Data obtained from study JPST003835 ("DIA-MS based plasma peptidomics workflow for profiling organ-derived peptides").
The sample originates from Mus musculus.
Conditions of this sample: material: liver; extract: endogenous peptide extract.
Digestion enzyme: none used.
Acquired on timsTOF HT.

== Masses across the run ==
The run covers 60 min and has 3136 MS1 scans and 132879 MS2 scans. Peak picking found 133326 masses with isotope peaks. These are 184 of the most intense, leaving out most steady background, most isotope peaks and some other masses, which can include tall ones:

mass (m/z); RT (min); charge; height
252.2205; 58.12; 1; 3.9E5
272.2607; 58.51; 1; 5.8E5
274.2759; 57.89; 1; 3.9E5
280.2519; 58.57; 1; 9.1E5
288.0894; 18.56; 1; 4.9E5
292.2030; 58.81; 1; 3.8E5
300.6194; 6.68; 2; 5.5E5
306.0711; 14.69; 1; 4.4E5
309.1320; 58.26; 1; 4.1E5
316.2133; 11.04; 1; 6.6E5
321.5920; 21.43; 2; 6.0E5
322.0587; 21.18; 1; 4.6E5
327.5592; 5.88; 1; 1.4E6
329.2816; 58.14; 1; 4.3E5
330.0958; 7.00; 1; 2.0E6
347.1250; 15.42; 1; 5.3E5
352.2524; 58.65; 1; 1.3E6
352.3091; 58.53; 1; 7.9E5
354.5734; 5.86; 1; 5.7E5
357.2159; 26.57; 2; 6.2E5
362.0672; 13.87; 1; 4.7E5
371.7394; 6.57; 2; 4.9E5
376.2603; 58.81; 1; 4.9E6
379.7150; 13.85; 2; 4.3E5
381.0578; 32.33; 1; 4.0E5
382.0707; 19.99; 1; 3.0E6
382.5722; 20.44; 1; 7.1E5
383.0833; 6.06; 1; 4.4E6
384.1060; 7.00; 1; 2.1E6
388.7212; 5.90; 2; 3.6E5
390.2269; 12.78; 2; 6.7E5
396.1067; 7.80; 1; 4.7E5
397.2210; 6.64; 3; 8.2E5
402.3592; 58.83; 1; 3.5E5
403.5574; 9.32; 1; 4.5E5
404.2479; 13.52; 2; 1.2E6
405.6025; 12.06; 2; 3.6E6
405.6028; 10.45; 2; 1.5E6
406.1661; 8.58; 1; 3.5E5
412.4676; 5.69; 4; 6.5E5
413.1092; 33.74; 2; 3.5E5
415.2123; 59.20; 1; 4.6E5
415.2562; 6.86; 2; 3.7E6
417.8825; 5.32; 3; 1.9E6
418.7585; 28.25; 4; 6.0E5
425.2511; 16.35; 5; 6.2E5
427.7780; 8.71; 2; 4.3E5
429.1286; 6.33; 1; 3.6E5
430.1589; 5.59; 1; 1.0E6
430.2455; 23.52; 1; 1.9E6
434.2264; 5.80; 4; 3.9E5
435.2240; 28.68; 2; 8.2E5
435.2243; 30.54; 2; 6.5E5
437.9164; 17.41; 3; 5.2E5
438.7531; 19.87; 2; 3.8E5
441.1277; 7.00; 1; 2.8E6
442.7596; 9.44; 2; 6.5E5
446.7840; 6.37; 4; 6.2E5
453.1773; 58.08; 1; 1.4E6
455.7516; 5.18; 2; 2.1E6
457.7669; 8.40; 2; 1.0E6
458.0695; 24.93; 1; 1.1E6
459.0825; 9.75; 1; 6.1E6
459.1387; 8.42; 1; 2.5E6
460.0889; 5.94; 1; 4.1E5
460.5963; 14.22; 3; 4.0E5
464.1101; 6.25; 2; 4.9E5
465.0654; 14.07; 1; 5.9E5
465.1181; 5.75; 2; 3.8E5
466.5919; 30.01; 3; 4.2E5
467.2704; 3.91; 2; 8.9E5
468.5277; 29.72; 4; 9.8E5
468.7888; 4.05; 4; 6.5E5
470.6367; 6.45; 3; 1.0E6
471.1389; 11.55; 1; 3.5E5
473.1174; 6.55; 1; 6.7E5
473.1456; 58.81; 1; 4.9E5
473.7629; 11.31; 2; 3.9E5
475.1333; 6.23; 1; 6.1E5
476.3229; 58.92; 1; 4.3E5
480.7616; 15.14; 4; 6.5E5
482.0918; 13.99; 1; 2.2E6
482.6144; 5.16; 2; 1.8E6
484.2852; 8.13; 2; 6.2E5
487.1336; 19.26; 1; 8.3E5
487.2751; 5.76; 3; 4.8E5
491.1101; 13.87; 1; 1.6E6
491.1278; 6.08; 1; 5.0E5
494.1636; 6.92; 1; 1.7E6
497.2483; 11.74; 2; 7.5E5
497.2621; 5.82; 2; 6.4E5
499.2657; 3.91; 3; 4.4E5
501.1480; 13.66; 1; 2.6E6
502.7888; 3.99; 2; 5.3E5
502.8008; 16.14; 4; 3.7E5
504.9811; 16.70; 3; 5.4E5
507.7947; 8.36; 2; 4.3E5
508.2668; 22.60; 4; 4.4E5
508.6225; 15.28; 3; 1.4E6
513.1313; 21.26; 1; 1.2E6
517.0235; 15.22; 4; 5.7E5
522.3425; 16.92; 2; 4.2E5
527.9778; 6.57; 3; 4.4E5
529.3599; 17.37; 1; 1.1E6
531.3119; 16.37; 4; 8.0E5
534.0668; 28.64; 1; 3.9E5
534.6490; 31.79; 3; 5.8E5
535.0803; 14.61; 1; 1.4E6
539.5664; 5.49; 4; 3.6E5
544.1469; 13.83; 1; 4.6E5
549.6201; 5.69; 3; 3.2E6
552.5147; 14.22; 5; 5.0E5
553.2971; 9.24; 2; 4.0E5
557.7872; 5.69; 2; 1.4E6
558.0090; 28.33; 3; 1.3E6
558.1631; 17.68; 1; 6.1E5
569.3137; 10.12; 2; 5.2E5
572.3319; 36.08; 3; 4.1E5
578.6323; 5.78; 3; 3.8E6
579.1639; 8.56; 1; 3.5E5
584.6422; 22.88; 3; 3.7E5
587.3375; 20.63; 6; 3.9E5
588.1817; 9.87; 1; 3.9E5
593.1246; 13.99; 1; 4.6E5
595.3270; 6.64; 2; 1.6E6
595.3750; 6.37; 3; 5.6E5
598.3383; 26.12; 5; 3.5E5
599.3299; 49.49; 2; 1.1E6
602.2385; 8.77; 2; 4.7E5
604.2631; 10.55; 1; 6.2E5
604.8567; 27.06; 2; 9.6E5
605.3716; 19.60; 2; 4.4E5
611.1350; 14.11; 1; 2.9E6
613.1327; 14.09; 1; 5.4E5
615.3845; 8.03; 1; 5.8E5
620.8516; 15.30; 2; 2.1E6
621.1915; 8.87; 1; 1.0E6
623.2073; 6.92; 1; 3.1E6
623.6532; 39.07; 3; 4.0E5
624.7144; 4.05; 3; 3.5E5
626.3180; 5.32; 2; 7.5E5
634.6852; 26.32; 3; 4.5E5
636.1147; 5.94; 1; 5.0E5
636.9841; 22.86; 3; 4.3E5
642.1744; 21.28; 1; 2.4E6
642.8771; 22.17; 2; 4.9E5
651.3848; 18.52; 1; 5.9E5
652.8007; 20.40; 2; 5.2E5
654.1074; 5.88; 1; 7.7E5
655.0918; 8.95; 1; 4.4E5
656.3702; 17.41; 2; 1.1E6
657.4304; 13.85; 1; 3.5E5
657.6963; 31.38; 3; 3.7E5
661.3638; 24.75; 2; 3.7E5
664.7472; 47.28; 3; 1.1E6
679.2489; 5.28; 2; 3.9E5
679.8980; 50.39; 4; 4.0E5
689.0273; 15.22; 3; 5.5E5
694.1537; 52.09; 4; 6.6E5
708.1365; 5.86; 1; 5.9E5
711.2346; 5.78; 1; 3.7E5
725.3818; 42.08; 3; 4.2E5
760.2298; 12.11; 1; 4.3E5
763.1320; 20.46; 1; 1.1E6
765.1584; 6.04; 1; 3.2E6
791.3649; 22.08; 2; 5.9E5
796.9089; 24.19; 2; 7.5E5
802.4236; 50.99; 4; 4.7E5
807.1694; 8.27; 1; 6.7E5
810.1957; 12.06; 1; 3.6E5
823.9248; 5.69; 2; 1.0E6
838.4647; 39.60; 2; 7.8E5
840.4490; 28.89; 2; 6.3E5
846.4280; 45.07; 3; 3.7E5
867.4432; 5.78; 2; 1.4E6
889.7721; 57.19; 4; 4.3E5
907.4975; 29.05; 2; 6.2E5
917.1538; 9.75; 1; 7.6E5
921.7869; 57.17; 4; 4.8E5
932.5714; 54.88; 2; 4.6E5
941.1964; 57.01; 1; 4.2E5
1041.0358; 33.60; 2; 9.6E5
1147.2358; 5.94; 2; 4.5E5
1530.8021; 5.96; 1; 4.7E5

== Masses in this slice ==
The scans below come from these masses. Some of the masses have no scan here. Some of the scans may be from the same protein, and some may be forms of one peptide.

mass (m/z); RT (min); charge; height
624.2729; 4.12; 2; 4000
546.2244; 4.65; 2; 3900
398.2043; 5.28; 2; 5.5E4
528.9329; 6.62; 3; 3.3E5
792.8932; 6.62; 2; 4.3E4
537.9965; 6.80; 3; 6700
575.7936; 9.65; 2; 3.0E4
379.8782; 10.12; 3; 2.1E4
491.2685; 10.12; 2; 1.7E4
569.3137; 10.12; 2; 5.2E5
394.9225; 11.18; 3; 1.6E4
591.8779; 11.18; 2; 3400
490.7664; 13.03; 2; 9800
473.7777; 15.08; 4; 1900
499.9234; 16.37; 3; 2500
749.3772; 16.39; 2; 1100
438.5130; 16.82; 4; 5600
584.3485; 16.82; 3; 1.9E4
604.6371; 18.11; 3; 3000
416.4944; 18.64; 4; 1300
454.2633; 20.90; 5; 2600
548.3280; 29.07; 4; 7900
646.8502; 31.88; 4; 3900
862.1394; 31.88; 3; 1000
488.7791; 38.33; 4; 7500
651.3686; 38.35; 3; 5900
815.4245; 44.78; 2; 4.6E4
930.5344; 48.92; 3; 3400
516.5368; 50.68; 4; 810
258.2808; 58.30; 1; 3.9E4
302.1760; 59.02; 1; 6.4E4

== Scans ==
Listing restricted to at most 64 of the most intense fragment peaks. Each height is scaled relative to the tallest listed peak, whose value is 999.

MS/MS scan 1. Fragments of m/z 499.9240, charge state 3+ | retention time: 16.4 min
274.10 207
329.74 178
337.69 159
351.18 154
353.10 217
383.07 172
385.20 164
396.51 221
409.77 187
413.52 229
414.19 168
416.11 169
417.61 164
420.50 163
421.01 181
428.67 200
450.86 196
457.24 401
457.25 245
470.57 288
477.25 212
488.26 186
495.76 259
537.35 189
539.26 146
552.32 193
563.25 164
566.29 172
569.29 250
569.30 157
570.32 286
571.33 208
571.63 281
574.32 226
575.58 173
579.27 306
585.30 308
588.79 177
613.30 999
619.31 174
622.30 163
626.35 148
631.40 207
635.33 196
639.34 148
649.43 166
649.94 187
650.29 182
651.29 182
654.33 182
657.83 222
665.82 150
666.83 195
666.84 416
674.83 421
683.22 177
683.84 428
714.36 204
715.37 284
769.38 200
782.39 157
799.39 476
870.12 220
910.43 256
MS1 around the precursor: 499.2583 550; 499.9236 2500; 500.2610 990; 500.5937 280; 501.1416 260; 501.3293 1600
Peak labels: b5 (457.24), b6-H2O (552.32), b6 (570.32), y11^2 (585.30), y5 (613.30), b12^2 (619.31), b13-H2O^2 (674.83), b13^2 (683.84), b8-NH3 (769.38), y7 (799.39), y8-H2O (910.43)
Candidates, best first:
  AKEAGIESVNHTEL [99%]
From: ATP-binding cassette sub-family C member 2 (Abcc2, Q8VI47)

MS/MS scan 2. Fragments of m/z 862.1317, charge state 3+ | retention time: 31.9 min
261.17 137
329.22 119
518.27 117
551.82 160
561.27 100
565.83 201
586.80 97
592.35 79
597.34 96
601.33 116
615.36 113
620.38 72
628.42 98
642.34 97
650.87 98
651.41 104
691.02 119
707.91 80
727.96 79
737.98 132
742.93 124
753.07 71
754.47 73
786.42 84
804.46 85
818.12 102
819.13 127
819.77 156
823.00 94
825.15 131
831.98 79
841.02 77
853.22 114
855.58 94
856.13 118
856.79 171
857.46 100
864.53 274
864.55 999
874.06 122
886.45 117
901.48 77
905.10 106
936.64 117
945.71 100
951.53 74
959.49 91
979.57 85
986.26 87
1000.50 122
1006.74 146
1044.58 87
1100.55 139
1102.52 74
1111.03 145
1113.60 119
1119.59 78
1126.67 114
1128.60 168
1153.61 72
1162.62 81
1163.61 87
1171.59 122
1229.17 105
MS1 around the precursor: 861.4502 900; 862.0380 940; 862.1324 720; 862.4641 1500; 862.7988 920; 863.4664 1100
Peak labels: b3 (329.22), b10^2 (565.83), b11^2 (615.36), b12^2 (650.87), b14^2 (742.93), p-H2O^3 (856.13), y10 (1100.55), b10-NH3 (1113.60), y21-H2O^2 (1119.59), y21^2 (1128.60), b22-H2O^2 (1153.61), b22^2 (1162.62), y11 (1171.59)
Candidates, best first:
  KTVPKTVDNFVALATGEKGFGYKN [90%]
From: Peptidyl-prolyl cis-trans isomerase B (Ppib, P24369)

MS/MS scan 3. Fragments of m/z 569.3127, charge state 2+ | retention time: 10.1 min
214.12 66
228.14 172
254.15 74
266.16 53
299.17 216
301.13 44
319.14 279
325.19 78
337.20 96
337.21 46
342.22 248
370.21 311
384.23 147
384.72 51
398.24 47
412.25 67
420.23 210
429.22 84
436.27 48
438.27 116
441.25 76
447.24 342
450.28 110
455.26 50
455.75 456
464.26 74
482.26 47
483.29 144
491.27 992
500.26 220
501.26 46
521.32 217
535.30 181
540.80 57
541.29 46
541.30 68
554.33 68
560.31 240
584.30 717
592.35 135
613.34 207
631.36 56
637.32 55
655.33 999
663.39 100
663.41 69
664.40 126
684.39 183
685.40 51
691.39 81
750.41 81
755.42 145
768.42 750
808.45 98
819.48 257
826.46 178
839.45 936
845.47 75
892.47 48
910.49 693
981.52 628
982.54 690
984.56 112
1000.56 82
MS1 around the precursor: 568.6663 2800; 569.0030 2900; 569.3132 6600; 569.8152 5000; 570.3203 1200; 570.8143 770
Peak labels: internal AAA (214.12), b3 (228.14), internal HK (266.16), b4 (299.17), y2 (319.14), b8-H2O^2 (337.20), a5 (342.22), b5 (370.21), y7^2 (420.23), y3 (447.24), internal LAHK (450.28), y8^2 (455.75), b6 (483.29), y9^2 (491.27), internal AHKY (500.26), y10^2 (540.80), y10^2 13C (541.30), b7 (554.33), p-H2O^2 (560.31), y4 (584.30), y5 (655.33), a8 (663.39), b8 (691.39), y6 (768.42), b9 (819.48), y7 (839.45), y8 (910.49), y9 (981.52)
Candidates, best first:
  GVAAALAHKYH [99%]
From: Beta-globin (Hbb-bs, A8DUK4)

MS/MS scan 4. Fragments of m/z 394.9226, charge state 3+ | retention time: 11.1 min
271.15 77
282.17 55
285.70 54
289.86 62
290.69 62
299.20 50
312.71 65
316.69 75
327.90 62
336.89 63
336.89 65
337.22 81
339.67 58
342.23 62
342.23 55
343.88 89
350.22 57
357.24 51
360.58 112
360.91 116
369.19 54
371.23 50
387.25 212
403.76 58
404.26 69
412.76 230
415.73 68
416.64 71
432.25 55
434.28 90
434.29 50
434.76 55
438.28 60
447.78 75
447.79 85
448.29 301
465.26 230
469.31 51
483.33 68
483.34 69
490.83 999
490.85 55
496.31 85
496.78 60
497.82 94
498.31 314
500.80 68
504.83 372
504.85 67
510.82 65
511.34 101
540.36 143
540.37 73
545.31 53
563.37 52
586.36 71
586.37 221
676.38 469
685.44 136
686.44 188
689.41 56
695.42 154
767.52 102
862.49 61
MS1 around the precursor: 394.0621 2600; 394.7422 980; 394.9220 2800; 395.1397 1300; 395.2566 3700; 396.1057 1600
Peak labels: b3 (271.15), b6^2 (299.20), b8-NH3^2 (404.26), b8^2 (412.76), b9^2 (448.29), b10-NH3^2 (496.31), b5 (498.31), b10^2 (504.83), y11^2 (563.37), y6 (586.37), y7 (685.44)
Candidates, best first:
  GRGVKVARALVG [99%]
From: Triokinase/FMN cyclase (Tkfc, Q8VC30)

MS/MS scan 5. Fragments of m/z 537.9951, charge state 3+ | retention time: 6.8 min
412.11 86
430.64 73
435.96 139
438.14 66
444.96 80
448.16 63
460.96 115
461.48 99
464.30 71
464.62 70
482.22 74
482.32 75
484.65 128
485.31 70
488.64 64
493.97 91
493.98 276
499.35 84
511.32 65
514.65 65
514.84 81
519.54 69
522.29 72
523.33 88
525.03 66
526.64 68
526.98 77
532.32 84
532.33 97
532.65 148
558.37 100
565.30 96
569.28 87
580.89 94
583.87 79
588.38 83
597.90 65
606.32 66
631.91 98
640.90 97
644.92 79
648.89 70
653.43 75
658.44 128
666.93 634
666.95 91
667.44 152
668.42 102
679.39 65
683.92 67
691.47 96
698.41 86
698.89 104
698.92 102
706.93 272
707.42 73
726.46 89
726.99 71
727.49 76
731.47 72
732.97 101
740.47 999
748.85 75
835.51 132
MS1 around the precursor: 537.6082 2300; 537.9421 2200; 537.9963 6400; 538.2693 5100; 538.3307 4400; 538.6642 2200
Peak labels: p-NH3^3 (532.32), p-NH3^3 13C (532.65), y5 (565.30), b11^2 (580.89), b13^2 (666.93), y13-NH3^2 (698.41), y13-NH3^2 13C (698.92), y13^2 (706.93), b14-H2O^2 (731.47), b14^2 (740.47)
Candidates, best first:
  AKVKAHGKKVITAFN [90%]
From: Beta-globin (Hbb-bs, A8DUK4)

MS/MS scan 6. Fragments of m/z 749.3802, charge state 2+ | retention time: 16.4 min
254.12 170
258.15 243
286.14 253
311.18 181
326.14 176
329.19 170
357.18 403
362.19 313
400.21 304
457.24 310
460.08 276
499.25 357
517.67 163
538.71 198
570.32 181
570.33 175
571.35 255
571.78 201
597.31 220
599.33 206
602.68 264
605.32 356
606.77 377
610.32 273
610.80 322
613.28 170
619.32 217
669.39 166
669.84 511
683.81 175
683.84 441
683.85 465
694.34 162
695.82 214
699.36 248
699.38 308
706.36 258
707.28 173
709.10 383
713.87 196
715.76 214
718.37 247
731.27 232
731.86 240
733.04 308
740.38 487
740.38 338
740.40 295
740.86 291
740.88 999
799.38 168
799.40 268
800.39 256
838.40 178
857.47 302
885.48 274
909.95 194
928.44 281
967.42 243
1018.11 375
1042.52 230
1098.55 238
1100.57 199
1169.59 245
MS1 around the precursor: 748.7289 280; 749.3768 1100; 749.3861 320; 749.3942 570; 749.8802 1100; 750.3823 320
Same neutral mass as scan 1, in a different charge state and at about the same time. The peaks in common include scan 1's b5, b6, b12^2, b13^2 and y7.
Peak labels: b3-H2O (311.18), b3 (329.19), y3 (362.19), b4 (400.21), b5 (457.24), y4 (499.25), b6 (570.32), b12-NH3^2 (610.80), y5 (613.28), b12^2 (619.32), b13^2 (683.84), y6-H2O (694.34), b7 (699.36), y13^2 (713.87), p-H2O^2 (740.38), p-NH3^2 (740.88), y7 (799.40), b9 (885.48), y8 (928.44), y10 (1098.55), y11 (1169.59)
Candidates, best first:
  AKEAGIESVNHTEL [99%]
From: ATP-binding cassette sub-family C member 2 (Abcc2, Q8VI47)

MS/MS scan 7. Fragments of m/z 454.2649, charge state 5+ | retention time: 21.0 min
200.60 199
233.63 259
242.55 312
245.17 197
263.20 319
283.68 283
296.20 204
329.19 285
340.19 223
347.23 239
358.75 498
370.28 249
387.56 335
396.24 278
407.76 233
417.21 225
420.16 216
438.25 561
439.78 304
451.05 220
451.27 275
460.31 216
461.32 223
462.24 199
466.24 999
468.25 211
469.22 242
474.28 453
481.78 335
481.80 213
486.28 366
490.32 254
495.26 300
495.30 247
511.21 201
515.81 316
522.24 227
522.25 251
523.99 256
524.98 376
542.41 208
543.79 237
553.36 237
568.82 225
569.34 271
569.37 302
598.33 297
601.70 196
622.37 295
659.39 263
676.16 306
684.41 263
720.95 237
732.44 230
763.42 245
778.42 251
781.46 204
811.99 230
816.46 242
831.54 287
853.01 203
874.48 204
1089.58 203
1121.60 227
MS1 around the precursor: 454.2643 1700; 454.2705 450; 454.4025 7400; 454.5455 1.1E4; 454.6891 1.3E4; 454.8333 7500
Peak labels: b4^2 (233.63), b3 (329.19), internal PEL (340.19), y3 (347.23), y6^2 (358.75), internal LKK (370.28), y7-NH3^2 (407.76), a4 (438.25), y4 (460.31), b4 (466.24), y8^2 (481.78), y7 (831.54), y14^2 (853.01)
Candidates, best first:
  [+42.0106]-SKAHPPELKKFMDKKLSLK [90%]
From: Small nuclear ribonucleoprotein G (Snrpg, P62309)

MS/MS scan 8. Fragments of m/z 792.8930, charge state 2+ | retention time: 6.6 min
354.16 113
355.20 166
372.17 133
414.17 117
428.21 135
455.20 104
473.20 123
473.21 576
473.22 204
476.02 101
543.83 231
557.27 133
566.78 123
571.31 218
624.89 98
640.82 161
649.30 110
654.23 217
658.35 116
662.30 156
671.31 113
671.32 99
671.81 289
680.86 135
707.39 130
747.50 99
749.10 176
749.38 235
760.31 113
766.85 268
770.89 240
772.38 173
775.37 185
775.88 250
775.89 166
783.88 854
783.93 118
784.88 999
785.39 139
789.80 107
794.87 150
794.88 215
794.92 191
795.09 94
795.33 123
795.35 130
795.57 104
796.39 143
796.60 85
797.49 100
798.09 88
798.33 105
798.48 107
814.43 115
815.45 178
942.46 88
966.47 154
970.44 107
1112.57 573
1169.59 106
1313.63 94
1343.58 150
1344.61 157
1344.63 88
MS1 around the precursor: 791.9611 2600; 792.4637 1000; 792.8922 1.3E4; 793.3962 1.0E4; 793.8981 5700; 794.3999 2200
Peak labels: b3-H2O (354.16), y3-H2O (355.20), b3 (372.17), b4-H2O (455.20), b4 (473.22), y5 (571.31), y6 (658.35), b12-H2O^2 (662.30), b12^2 (671.31), y12^2 (680.86), y13^2 (749.38), p-H2O^2 (783.88), y7 (814.43), y10 (1112.57)
Candidates, best first:
  SHFTPNSRSPTEPK [99%]
From: Homogentisate 1,2-dioxygenase (Hgd, O09173)

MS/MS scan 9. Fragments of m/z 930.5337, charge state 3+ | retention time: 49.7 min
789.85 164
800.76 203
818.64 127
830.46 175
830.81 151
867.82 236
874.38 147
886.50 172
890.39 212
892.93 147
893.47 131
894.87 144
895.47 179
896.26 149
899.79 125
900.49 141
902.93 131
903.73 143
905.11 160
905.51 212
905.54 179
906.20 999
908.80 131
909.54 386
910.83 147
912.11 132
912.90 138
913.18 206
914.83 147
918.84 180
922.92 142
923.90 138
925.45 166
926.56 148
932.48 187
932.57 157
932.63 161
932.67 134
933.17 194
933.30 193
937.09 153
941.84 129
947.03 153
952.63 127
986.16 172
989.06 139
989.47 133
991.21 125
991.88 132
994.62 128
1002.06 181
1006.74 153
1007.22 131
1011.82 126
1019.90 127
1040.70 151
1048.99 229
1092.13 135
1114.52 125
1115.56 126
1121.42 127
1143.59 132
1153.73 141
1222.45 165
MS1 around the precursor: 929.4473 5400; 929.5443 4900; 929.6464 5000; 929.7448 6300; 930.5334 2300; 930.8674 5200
Peak labels: no assignments
Candidates, best first: unidentified

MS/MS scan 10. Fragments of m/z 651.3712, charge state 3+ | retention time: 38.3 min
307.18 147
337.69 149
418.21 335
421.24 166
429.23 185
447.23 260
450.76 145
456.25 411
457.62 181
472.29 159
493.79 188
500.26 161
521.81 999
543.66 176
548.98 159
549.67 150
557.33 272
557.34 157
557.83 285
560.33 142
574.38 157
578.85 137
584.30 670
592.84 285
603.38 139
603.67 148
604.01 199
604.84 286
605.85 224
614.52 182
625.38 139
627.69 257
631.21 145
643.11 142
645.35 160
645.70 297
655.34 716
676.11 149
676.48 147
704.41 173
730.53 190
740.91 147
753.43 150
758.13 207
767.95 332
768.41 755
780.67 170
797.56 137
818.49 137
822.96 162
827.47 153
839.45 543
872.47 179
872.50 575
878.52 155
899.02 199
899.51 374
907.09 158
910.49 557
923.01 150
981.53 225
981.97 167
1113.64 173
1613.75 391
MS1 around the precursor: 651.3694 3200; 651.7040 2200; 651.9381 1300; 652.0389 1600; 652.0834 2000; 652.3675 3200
Against scan 3, this peptide measures about 814.48 Da heavier. The peaks in common include that scan's y3, y4, y5, y6, y7, y8 and y9. Shifted by that mass: that scan's b4 to 1113.64 (b12 here).
Peak labels: b4 (418.21), y3-H2O (429.23), y3 (447.23), internal AHKY (500.26), b11^2 (521.81), b12^2 (557.33), b12^2 13C (557.83), y4 (584.30), b13^2 (592.84), y17^3 (604.01), y12^2 (604.84), y18^3 (627.69), p-H2O^3 (645.35), p-NH3^3 (645.70), y5 (655.34), b16^2 (753.43), y15^2 (767.95), y6 (768.41), y7 (839.45), b9 (872.50), b18^2 (899.02), b18^2 13C (899.51), y8 (910.49), y9 (981.53), b12 (1113.64)
Candidates, best first:
  AAFQKVVAGVAAALAHKYH [99%]
From: Beta-globin (Hbb-bs, A8DUK4)

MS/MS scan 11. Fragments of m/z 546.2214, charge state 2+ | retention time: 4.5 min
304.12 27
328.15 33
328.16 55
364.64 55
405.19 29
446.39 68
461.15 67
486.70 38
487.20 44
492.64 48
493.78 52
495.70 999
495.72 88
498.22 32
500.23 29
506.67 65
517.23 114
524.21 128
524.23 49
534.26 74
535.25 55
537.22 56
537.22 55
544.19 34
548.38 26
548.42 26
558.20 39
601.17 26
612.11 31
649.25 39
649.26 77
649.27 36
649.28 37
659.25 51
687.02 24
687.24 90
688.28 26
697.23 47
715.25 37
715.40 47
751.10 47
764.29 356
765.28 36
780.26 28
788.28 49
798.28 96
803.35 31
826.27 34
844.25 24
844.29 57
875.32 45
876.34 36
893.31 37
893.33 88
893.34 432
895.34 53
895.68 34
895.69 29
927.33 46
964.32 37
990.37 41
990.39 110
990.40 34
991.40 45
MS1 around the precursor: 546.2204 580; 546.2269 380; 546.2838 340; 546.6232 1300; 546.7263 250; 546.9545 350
Peak labels: b3 (328.15), y3 (405.19), y8-H2O^2 (486.70), y8^2 (495.70), p-H2O^2 (537.22), b5 (558.20), y5 (649.27), b6 (687.24), y6 (764.29), b7-H2O (798.28), y7-H2O (875.32), y7 (893.34), b8-H2O (927.33), y8 (990.39)
Candidates, best first:
  TPEDDEEEK [99%]
From: Mitochondrial inner membrane m-AAA protease component paraplegin (Spg7, Q3ULF4)

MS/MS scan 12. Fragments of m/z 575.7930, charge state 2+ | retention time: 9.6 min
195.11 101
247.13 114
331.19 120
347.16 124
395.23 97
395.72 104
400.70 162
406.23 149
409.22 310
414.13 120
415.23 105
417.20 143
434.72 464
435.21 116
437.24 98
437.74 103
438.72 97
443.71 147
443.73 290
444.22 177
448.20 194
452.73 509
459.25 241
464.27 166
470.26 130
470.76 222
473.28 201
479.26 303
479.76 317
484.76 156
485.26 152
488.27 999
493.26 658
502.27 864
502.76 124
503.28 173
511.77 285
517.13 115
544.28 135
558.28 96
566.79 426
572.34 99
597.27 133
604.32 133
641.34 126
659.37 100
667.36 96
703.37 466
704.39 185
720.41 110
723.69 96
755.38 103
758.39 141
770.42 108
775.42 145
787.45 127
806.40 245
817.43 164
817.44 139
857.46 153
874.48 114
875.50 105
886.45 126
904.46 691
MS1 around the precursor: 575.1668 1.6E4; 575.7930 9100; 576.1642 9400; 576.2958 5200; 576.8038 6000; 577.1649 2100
Peak labels: y2 (247.13), b7-NH3^2 (400.70), b7^2 (409.22), b8-H2O^2 (443.73), b8-NH3^2 (444.22), y4 (448.20), b8^2 (452.73), b4 (473.28), b9-H2O^2 (493.26), b9^2 (502.27), y9-NH3^2 (502.76), p-H2O^2 (566.79), b5 (604.32), b6 (703.37), y7 (806.40), b7 (817.43), b8-H2O (886.45), b8 (904.46)
Candidates, best first:
  [+42.0106]-SSKKMVNSVE [99%]
From: Triokinase/FMN cyclase (Tkfc, Q8VC30)

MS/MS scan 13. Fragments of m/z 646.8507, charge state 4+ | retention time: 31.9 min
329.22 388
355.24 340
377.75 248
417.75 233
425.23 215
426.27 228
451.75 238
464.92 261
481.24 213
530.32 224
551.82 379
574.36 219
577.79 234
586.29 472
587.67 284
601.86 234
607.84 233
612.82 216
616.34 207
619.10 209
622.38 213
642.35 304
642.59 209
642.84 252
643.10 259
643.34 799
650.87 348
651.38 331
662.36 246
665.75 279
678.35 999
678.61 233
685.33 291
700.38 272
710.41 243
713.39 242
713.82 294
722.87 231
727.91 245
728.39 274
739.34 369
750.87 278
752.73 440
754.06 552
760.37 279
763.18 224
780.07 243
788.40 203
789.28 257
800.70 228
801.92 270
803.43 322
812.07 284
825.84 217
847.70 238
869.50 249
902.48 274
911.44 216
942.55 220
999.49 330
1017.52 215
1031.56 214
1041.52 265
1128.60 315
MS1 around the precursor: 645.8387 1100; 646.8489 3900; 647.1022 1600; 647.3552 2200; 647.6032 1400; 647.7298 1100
The same neutral mass as scan 2, at another charge and at about the same time. Recurring here: that scan's b3, b12^2 and y21^2.
Peak labels: b3 (329.22), internal VALA (355.24), b7^2 (377.75), b4 (426.27), y4 (481.24), y11-NH3^2 (577.79), y11^2 (586.29), p-H2O^4 (642.35), p-NH3^4 (642.59), y12^2 (642.84), b12^2 (650.87), y13^2 (678.35), y6 (685.33), y21^3 (752.73), b8 (869.50), y9 (999.49), y21^2 (1128.60)
Candidates, best first:
  KTVPKTVDNFVALATGEKGFGYKN [90%]
From: Peptidyl-prolyl cis-trans isomerase B (Ppib, P24369)

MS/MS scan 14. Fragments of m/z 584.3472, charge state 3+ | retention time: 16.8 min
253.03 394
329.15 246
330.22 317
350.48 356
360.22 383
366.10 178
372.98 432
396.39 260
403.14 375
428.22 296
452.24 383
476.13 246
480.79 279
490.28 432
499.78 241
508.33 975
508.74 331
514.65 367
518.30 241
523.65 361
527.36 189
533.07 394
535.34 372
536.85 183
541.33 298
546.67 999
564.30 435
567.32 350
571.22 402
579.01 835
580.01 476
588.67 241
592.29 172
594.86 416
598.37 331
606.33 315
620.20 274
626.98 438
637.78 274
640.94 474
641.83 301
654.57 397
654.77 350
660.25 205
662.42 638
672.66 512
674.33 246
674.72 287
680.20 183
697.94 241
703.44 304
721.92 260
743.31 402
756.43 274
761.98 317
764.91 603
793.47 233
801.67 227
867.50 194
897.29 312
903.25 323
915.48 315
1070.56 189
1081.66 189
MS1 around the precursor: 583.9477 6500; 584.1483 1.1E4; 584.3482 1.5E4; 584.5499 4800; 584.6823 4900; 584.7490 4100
Peak labels: y2 (329.15), y3 (428.22), b11^2 (598.37), b12^2 (662.42), y6 (756.43), b14^2 (793.47)
Candidates, best first:
  NDKKKGPKVTVKVYF [90%]
From: Peptidyl-prolyl cis-trans isomerase B (Ppib, P24369)

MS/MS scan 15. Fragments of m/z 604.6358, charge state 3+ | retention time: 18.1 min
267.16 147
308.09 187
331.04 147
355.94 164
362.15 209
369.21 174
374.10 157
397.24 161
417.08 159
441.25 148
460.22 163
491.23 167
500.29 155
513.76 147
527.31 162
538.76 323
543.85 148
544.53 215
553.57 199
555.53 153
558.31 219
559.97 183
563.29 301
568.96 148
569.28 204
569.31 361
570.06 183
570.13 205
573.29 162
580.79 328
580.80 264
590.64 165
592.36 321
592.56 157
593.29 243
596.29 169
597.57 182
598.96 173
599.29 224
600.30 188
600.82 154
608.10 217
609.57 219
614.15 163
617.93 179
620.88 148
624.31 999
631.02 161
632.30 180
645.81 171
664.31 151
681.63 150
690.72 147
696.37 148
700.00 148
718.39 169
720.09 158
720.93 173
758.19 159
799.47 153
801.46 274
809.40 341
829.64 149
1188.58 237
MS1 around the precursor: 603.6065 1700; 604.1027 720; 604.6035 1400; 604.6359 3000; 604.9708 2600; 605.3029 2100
Peak labels: y8^2 (369.21), p-NH3^3 (598.96), y7 (624.31), y16^2 (809.40), b11 (1188.58)
Candidates, best first:
  GHYEAKQGGFLPGGGSLH [60%]
From: Homogentisate 1,2-dioxygenase (Hgd, O09173), if the peptide is right

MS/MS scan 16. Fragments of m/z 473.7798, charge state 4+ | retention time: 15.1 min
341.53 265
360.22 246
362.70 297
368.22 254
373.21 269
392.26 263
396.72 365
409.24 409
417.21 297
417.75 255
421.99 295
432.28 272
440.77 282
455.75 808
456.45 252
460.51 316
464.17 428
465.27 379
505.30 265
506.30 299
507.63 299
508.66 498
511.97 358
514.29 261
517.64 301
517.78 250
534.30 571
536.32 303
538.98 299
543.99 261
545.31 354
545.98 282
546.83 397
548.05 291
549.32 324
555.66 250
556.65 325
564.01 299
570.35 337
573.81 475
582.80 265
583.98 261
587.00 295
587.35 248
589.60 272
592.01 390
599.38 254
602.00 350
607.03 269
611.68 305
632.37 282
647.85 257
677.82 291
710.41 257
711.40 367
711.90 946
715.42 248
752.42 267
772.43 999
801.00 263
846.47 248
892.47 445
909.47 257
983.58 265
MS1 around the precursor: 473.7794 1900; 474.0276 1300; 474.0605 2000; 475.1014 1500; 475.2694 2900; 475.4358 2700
Peak labels: b7^2 (392.26), b5 (599.38), y12^2 (711.40), y6 (772.43), y7-NH3 (892.47), b9 (983.58)
Candidates, best first:
  TQLKKLAEAHNERLLQ [50%]
  ISGLGVFLHPVGLELLLD [5%]
From: O-phosphoseryl-tRNA(Sec) selenium transferase (Sepsecs, Q6P6M7), if the peptide is right

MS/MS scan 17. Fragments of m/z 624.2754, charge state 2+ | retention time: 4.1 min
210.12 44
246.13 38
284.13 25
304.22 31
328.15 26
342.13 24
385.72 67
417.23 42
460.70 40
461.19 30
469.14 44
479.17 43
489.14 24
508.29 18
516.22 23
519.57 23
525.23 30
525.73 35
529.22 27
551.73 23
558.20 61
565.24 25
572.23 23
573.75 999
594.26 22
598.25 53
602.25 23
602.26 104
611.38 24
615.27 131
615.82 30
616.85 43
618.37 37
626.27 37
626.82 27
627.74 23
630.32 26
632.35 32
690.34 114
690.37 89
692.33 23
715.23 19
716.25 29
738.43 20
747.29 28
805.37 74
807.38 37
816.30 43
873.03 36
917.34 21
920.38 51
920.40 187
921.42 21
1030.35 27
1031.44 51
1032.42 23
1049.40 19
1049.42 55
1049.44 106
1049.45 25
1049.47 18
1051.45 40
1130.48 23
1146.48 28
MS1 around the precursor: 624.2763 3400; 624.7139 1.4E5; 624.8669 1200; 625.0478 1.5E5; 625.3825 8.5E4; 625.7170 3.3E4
Against scan 11, this peptide measures about 156.11 Da heavier. Recurring here: scan 11's b3 and b5. Shifted by that mass, divided by the ion's charge: scan 11's y5 to 805.37 (y6 here), y6 to 920.40 (y7 here), y7 to 1049.44 (y8 here), y8 to 1146.48 (y9 here), y8^2 to 573.75 (y9^2 here).
Peak labels: b3 (328.15), internal PED (342.13), y7^2 (460.70), internal EDDE (489.14), y8-H2O^2 (516.22), y8^2 (525.23), y8^2 13C (525.73), b5 (558.20), y9-NH3^2 (565.24), y9^2 (573.75), p-H2O^2 (615.27), y5 (690.34), y6 (805.37), b7 (816.30), y7 (920.40), y8-H2O (1031.44), y8-NH3 (1032.42), y8 (1049.44), y9 (1146.48)
Candidates, best first:
  TPEDDEEEKR [99%]
From: Mitochondrial inner membrane m-AAA protease component paraplegin (Spg7, Q3ULF4)

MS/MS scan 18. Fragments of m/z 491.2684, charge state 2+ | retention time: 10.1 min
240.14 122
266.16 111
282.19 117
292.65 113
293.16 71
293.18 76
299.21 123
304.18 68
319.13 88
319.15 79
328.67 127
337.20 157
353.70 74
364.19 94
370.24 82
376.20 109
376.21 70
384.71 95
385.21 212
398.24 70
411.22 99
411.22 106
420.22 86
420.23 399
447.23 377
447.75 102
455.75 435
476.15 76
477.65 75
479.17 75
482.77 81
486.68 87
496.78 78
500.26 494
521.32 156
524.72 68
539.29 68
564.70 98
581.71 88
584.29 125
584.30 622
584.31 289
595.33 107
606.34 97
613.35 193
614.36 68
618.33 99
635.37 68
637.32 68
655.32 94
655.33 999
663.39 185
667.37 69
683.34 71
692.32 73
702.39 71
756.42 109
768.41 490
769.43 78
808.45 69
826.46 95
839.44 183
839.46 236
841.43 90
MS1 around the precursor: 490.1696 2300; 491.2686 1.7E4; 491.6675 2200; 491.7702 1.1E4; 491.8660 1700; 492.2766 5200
Against scan 3, this peptide measures about 156.09 Da lighter. Recurring here: that scan's y2, y3, y4, y5, y6, y7, y7^2 and y8^2. Shifted by that mass: that scan's b7 to 398.24 (b5 here), b9 to 663.39 (b7 here).
Peak labels: internal HK (266.16), y4^2 (292.65), y2 (319.15), internal AHK (337.20), y6-NH3^2 (376.20), y6^2 (384.71), b5 (398.24), y7^2 (420.23), y3 (447.23), y8^2 (455.75), internal AHKY (500.26), y4 (584.30), y5 (655.33), b7 (663.39), y6 (768.41), b8-H2O (808.45), b8 (826.46), y7 (839.46)
Candidates, best first:
  AAALAHKYH [99%]
From: Beta-globin (Hbb-bs, A8DUK4)

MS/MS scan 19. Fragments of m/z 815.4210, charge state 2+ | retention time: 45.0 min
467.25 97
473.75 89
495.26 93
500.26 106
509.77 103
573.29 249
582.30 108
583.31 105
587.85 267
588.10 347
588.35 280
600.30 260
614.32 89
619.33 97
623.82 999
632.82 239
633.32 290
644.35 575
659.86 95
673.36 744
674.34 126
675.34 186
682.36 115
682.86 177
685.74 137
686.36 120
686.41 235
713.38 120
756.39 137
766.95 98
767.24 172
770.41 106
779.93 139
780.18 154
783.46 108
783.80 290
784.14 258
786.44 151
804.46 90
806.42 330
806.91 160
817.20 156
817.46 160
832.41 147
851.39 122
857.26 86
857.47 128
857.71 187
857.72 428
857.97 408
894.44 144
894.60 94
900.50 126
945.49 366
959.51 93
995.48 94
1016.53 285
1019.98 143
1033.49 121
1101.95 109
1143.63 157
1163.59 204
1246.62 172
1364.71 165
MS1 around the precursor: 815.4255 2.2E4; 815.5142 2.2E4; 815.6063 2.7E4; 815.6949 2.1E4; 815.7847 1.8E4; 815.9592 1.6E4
Peak labels: y4 (467.25), internal FTVF (495.26), b10-NH3^2 (500.26), b5 (573.29), b11^2 (582.30), y5 (614.32), b12-H2O^2 (623.82), b12^2 (632.82), b12^2 13C (633.32), b13-H2O^2 (673.36), b6 (674.34), b13^2 (682.36), b13^2 13C (682.86), p-H2O^2 (806.42), p-NH3^2 (806.91), b8 (832.41), b9 (945.49), b10 (1016.53), b11 (1163.59), b12-H2O (1246.62)
Candidates, best first:
  SEDKITGTLAFTVFT [99%]
From: Solute carrier family 2, facilitated glucose transporter member 2 (Slc2a2, P14246)

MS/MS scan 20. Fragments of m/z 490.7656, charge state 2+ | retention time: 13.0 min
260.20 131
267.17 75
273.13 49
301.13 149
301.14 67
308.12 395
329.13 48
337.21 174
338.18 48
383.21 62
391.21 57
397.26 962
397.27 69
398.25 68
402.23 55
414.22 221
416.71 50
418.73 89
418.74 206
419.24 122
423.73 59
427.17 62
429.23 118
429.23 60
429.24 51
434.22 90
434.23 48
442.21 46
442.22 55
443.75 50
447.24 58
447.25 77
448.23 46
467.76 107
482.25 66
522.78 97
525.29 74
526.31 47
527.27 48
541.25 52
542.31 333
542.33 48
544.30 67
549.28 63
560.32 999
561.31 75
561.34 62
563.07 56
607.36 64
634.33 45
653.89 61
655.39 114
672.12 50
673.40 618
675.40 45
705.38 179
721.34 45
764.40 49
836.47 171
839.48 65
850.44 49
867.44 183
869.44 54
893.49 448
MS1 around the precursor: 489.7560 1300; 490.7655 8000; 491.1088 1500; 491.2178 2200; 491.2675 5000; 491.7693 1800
Peak labels: y2 (260.20), internal YH (301.13), b3 (308.12), y5^2 (337.21), y3 (397.26), y6^2 (418.73), internal YHK (429.23), y7^2 (447.25), p-NH3^2 (482.25), y4-H2O (542.31), y4 (560.32), y5 (673.40), b6 (721.34), y6 (836.47), y7 (893.49)
Candidates, best first:
  SGYIYHKL [99%]
From: Regulator of nonsense transcripts 1 (Upf1, Q9EPU0)

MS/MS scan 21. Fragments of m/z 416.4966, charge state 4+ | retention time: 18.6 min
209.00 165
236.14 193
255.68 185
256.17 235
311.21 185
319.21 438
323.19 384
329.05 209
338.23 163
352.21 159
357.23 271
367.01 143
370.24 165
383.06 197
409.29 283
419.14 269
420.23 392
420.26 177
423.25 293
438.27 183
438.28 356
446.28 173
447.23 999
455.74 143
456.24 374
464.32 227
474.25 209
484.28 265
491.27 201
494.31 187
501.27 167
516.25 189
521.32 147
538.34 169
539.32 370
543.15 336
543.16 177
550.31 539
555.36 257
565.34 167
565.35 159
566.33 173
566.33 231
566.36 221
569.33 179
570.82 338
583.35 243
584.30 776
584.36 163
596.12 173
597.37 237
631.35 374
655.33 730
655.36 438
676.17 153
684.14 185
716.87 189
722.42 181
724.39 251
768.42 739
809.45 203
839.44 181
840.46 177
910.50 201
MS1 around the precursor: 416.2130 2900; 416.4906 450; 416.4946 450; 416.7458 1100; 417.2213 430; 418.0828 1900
Relative to scan 10, this peptide measures about 289.13 Da lighter. The peaks in common include scan 10's y3, y4, y5, y6, y7 and y8.
Peak labels: y7^2 (420.23), b4-NH3 (438.27), y3 (447.23), y8^2 (455.74), y9^2 (491.27), a6 (555.36), b6-H2O (565.35), b6-NH3 (566.33), b6 (583.35), y4 (584.30), y5 (655.33), y6 (768.42), y7 (839.44), y8 (910.50)
Candidates, best first:
  QKVVAGVAAALAHKYH [90%]
From: Beta-globin (Hbb-bs, A8DUK4)

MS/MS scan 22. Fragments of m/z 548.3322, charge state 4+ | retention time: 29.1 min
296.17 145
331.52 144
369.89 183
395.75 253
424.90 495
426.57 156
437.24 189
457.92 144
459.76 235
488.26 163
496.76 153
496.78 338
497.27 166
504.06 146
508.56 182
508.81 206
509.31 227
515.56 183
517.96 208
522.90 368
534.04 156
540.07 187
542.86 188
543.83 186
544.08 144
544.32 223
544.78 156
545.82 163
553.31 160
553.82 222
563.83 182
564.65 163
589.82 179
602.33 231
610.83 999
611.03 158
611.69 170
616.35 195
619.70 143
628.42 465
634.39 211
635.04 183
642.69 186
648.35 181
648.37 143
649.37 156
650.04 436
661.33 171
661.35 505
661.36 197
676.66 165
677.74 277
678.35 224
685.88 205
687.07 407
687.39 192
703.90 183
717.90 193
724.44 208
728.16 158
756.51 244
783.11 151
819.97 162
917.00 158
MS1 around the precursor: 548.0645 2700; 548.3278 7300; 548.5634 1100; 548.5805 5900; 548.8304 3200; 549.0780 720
Peak labels: b9^3 (331.52), b7^2 (395.75), b9-NH3^2 (488.26), p-NH3^4 (544.08), p-NH3^4 13C (544.32), b10^2 (553.31), b11^2 (610.83), y6 (628.42), b6 (634.39), b18^3 (649.37), b12^2 (661.35), b19^3 (687.07), b13^2 (717.90), y7 (756.51)
Candidates, best first:
  GHRVALRSDLDTLKGRVALL [99%]
From: Triokinase/FMN cyclase (Tkfc, Q8VC30)

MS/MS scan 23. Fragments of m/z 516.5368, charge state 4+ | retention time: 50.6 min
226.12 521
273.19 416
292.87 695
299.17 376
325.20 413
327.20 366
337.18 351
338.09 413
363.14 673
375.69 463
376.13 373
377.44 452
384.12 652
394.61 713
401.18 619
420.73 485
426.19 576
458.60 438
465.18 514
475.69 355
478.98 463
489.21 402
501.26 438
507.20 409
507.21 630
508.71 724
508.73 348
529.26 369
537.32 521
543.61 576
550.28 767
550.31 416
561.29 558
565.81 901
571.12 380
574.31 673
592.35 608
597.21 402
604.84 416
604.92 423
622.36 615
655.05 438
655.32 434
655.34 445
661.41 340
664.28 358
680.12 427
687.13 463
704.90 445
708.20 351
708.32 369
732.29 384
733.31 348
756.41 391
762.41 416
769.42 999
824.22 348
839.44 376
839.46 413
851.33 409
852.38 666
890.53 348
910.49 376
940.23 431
Against scan 10, the neutral mass is about 111.03 Da heavier. Recurring here: that scan's y5, y7, y8 and y12^2.
Peak labels: a3 (226.12), b4 (401.18), y12^2 (604.84), y5 (655.34), b15^2 (704.90), b7 (756.41), y7 (839.46), y8 (910.49)
Candidates, best first:
  [-17.0265]-QAAFQKVVAGVAAALAHKYH [90%]
From: Beta-globin (Hbb-bs, A8DUK4)

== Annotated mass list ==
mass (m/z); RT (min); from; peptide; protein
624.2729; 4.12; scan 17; TPEDDEEEKR; Spg7
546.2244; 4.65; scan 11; TPEDDEEEK; Spg7
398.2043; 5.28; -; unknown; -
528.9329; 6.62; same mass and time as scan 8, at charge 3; SHFTPNSRSPTEPK; Hgd
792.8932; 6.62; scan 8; SHFTPNSRSPTEPK; Hgd
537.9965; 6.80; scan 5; AKVKAHGKKVITAFN; Hbb-bs
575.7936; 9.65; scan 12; [+42.0106]-SSKKMVNSVE; Tkfc
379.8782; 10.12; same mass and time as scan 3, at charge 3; GVAAALAHKYH; Hbb-bs
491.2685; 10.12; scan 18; AAALAHKYH; Hbb-bs
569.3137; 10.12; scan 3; GVAAALAHKYH; Hbb-bs
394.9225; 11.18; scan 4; GRGVKVARALVG; Tkfc
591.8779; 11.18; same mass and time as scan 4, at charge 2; GRGVKVARALVG; Tkfc
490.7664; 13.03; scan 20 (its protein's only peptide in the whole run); SGYIYHKL; Upf1 (rests on one peptide)
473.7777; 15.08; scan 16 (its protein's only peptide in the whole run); TQLKKLAEAHNERLLQ (only a guess); Sepsecs, if the peptide is right (rests on one peptide)
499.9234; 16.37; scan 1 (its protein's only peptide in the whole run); AKEAGIESVNHTEL; Abcc2 (rests on one peptide)
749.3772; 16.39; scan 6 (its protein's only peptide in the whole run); AKEAGIESVNHTEL; Abcc2 (rests on one peptide)
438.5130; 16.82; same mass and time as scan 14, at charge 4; NDKKKGPKVTVKVYF; Ppib
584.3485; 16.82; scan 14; NDKKKGPKVTVKVYF; Ppib
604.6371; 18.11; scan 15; GHYEAKQGGFLPGGGSLH (uncertain); Hgd, if the peptide is right
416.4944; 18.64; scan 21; QKVVAGVAAALAHKYH; Hbb-bs
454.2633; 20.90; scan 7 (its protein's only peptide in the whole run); [+42.0106]-SKAHPPELKKFMDKKLSLK; Snrpg (rests on one peptide)
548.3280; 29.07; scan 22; GHRVALRSDLDTLKGRVALL; Tkfc
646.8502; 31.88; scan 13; KTVPKTVDNFVALATGEKGFGYKN; Ppib
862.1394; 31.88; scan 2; KTVPKTVDNFVALATGEKGFGYKN; Ppib
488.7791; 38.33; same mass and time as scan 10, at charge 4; AAFQKVVAGVAAALAHKYH; Hbb-bs
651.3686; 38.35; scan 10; AAFQKVVAGVAAALAHKYH; Hbb-bs
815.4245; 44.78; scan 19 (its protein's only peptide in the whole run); SEDKITGTLAFTVFT; Slc2a2 (rests on one peptide)
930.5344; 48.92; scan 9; unknown; -
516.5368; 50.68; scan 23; [-17.0265]-QAAFQKVVAGVAAALAHKYH; Hbb-bs
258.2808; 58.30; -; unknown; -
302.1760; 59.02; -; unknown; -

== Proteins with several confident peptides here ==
- Scans 2, 13 and 14: 2 peptides of Peptidyl-prolyl cis-trans isomerase B (Ppib, P24369). These scans cover residues 34-48 and 67-90 of its 216 residues.
- Scans 3, 5, 10, 18, 21 and 23: 6 peptides of Beta-globin (Hbb-bs, A8DUK4). These scans cover residues 59-73 and 128-147 of its 147 residues.
- Scans 4, 12 and 22: 3 peptides of Triokinase/FMN cyclase (Tkfc, Q8VC30). These scans cover residues 2-11, 33-52 and 290-301 of its 578 residues.
- Scans 11 and 17: 2 peptides of Mitochondrial inner membrane m-AAA protease component paraplegin (Spg7, Q3ULF4). These scans cover residues 120-129 of its 781 residues.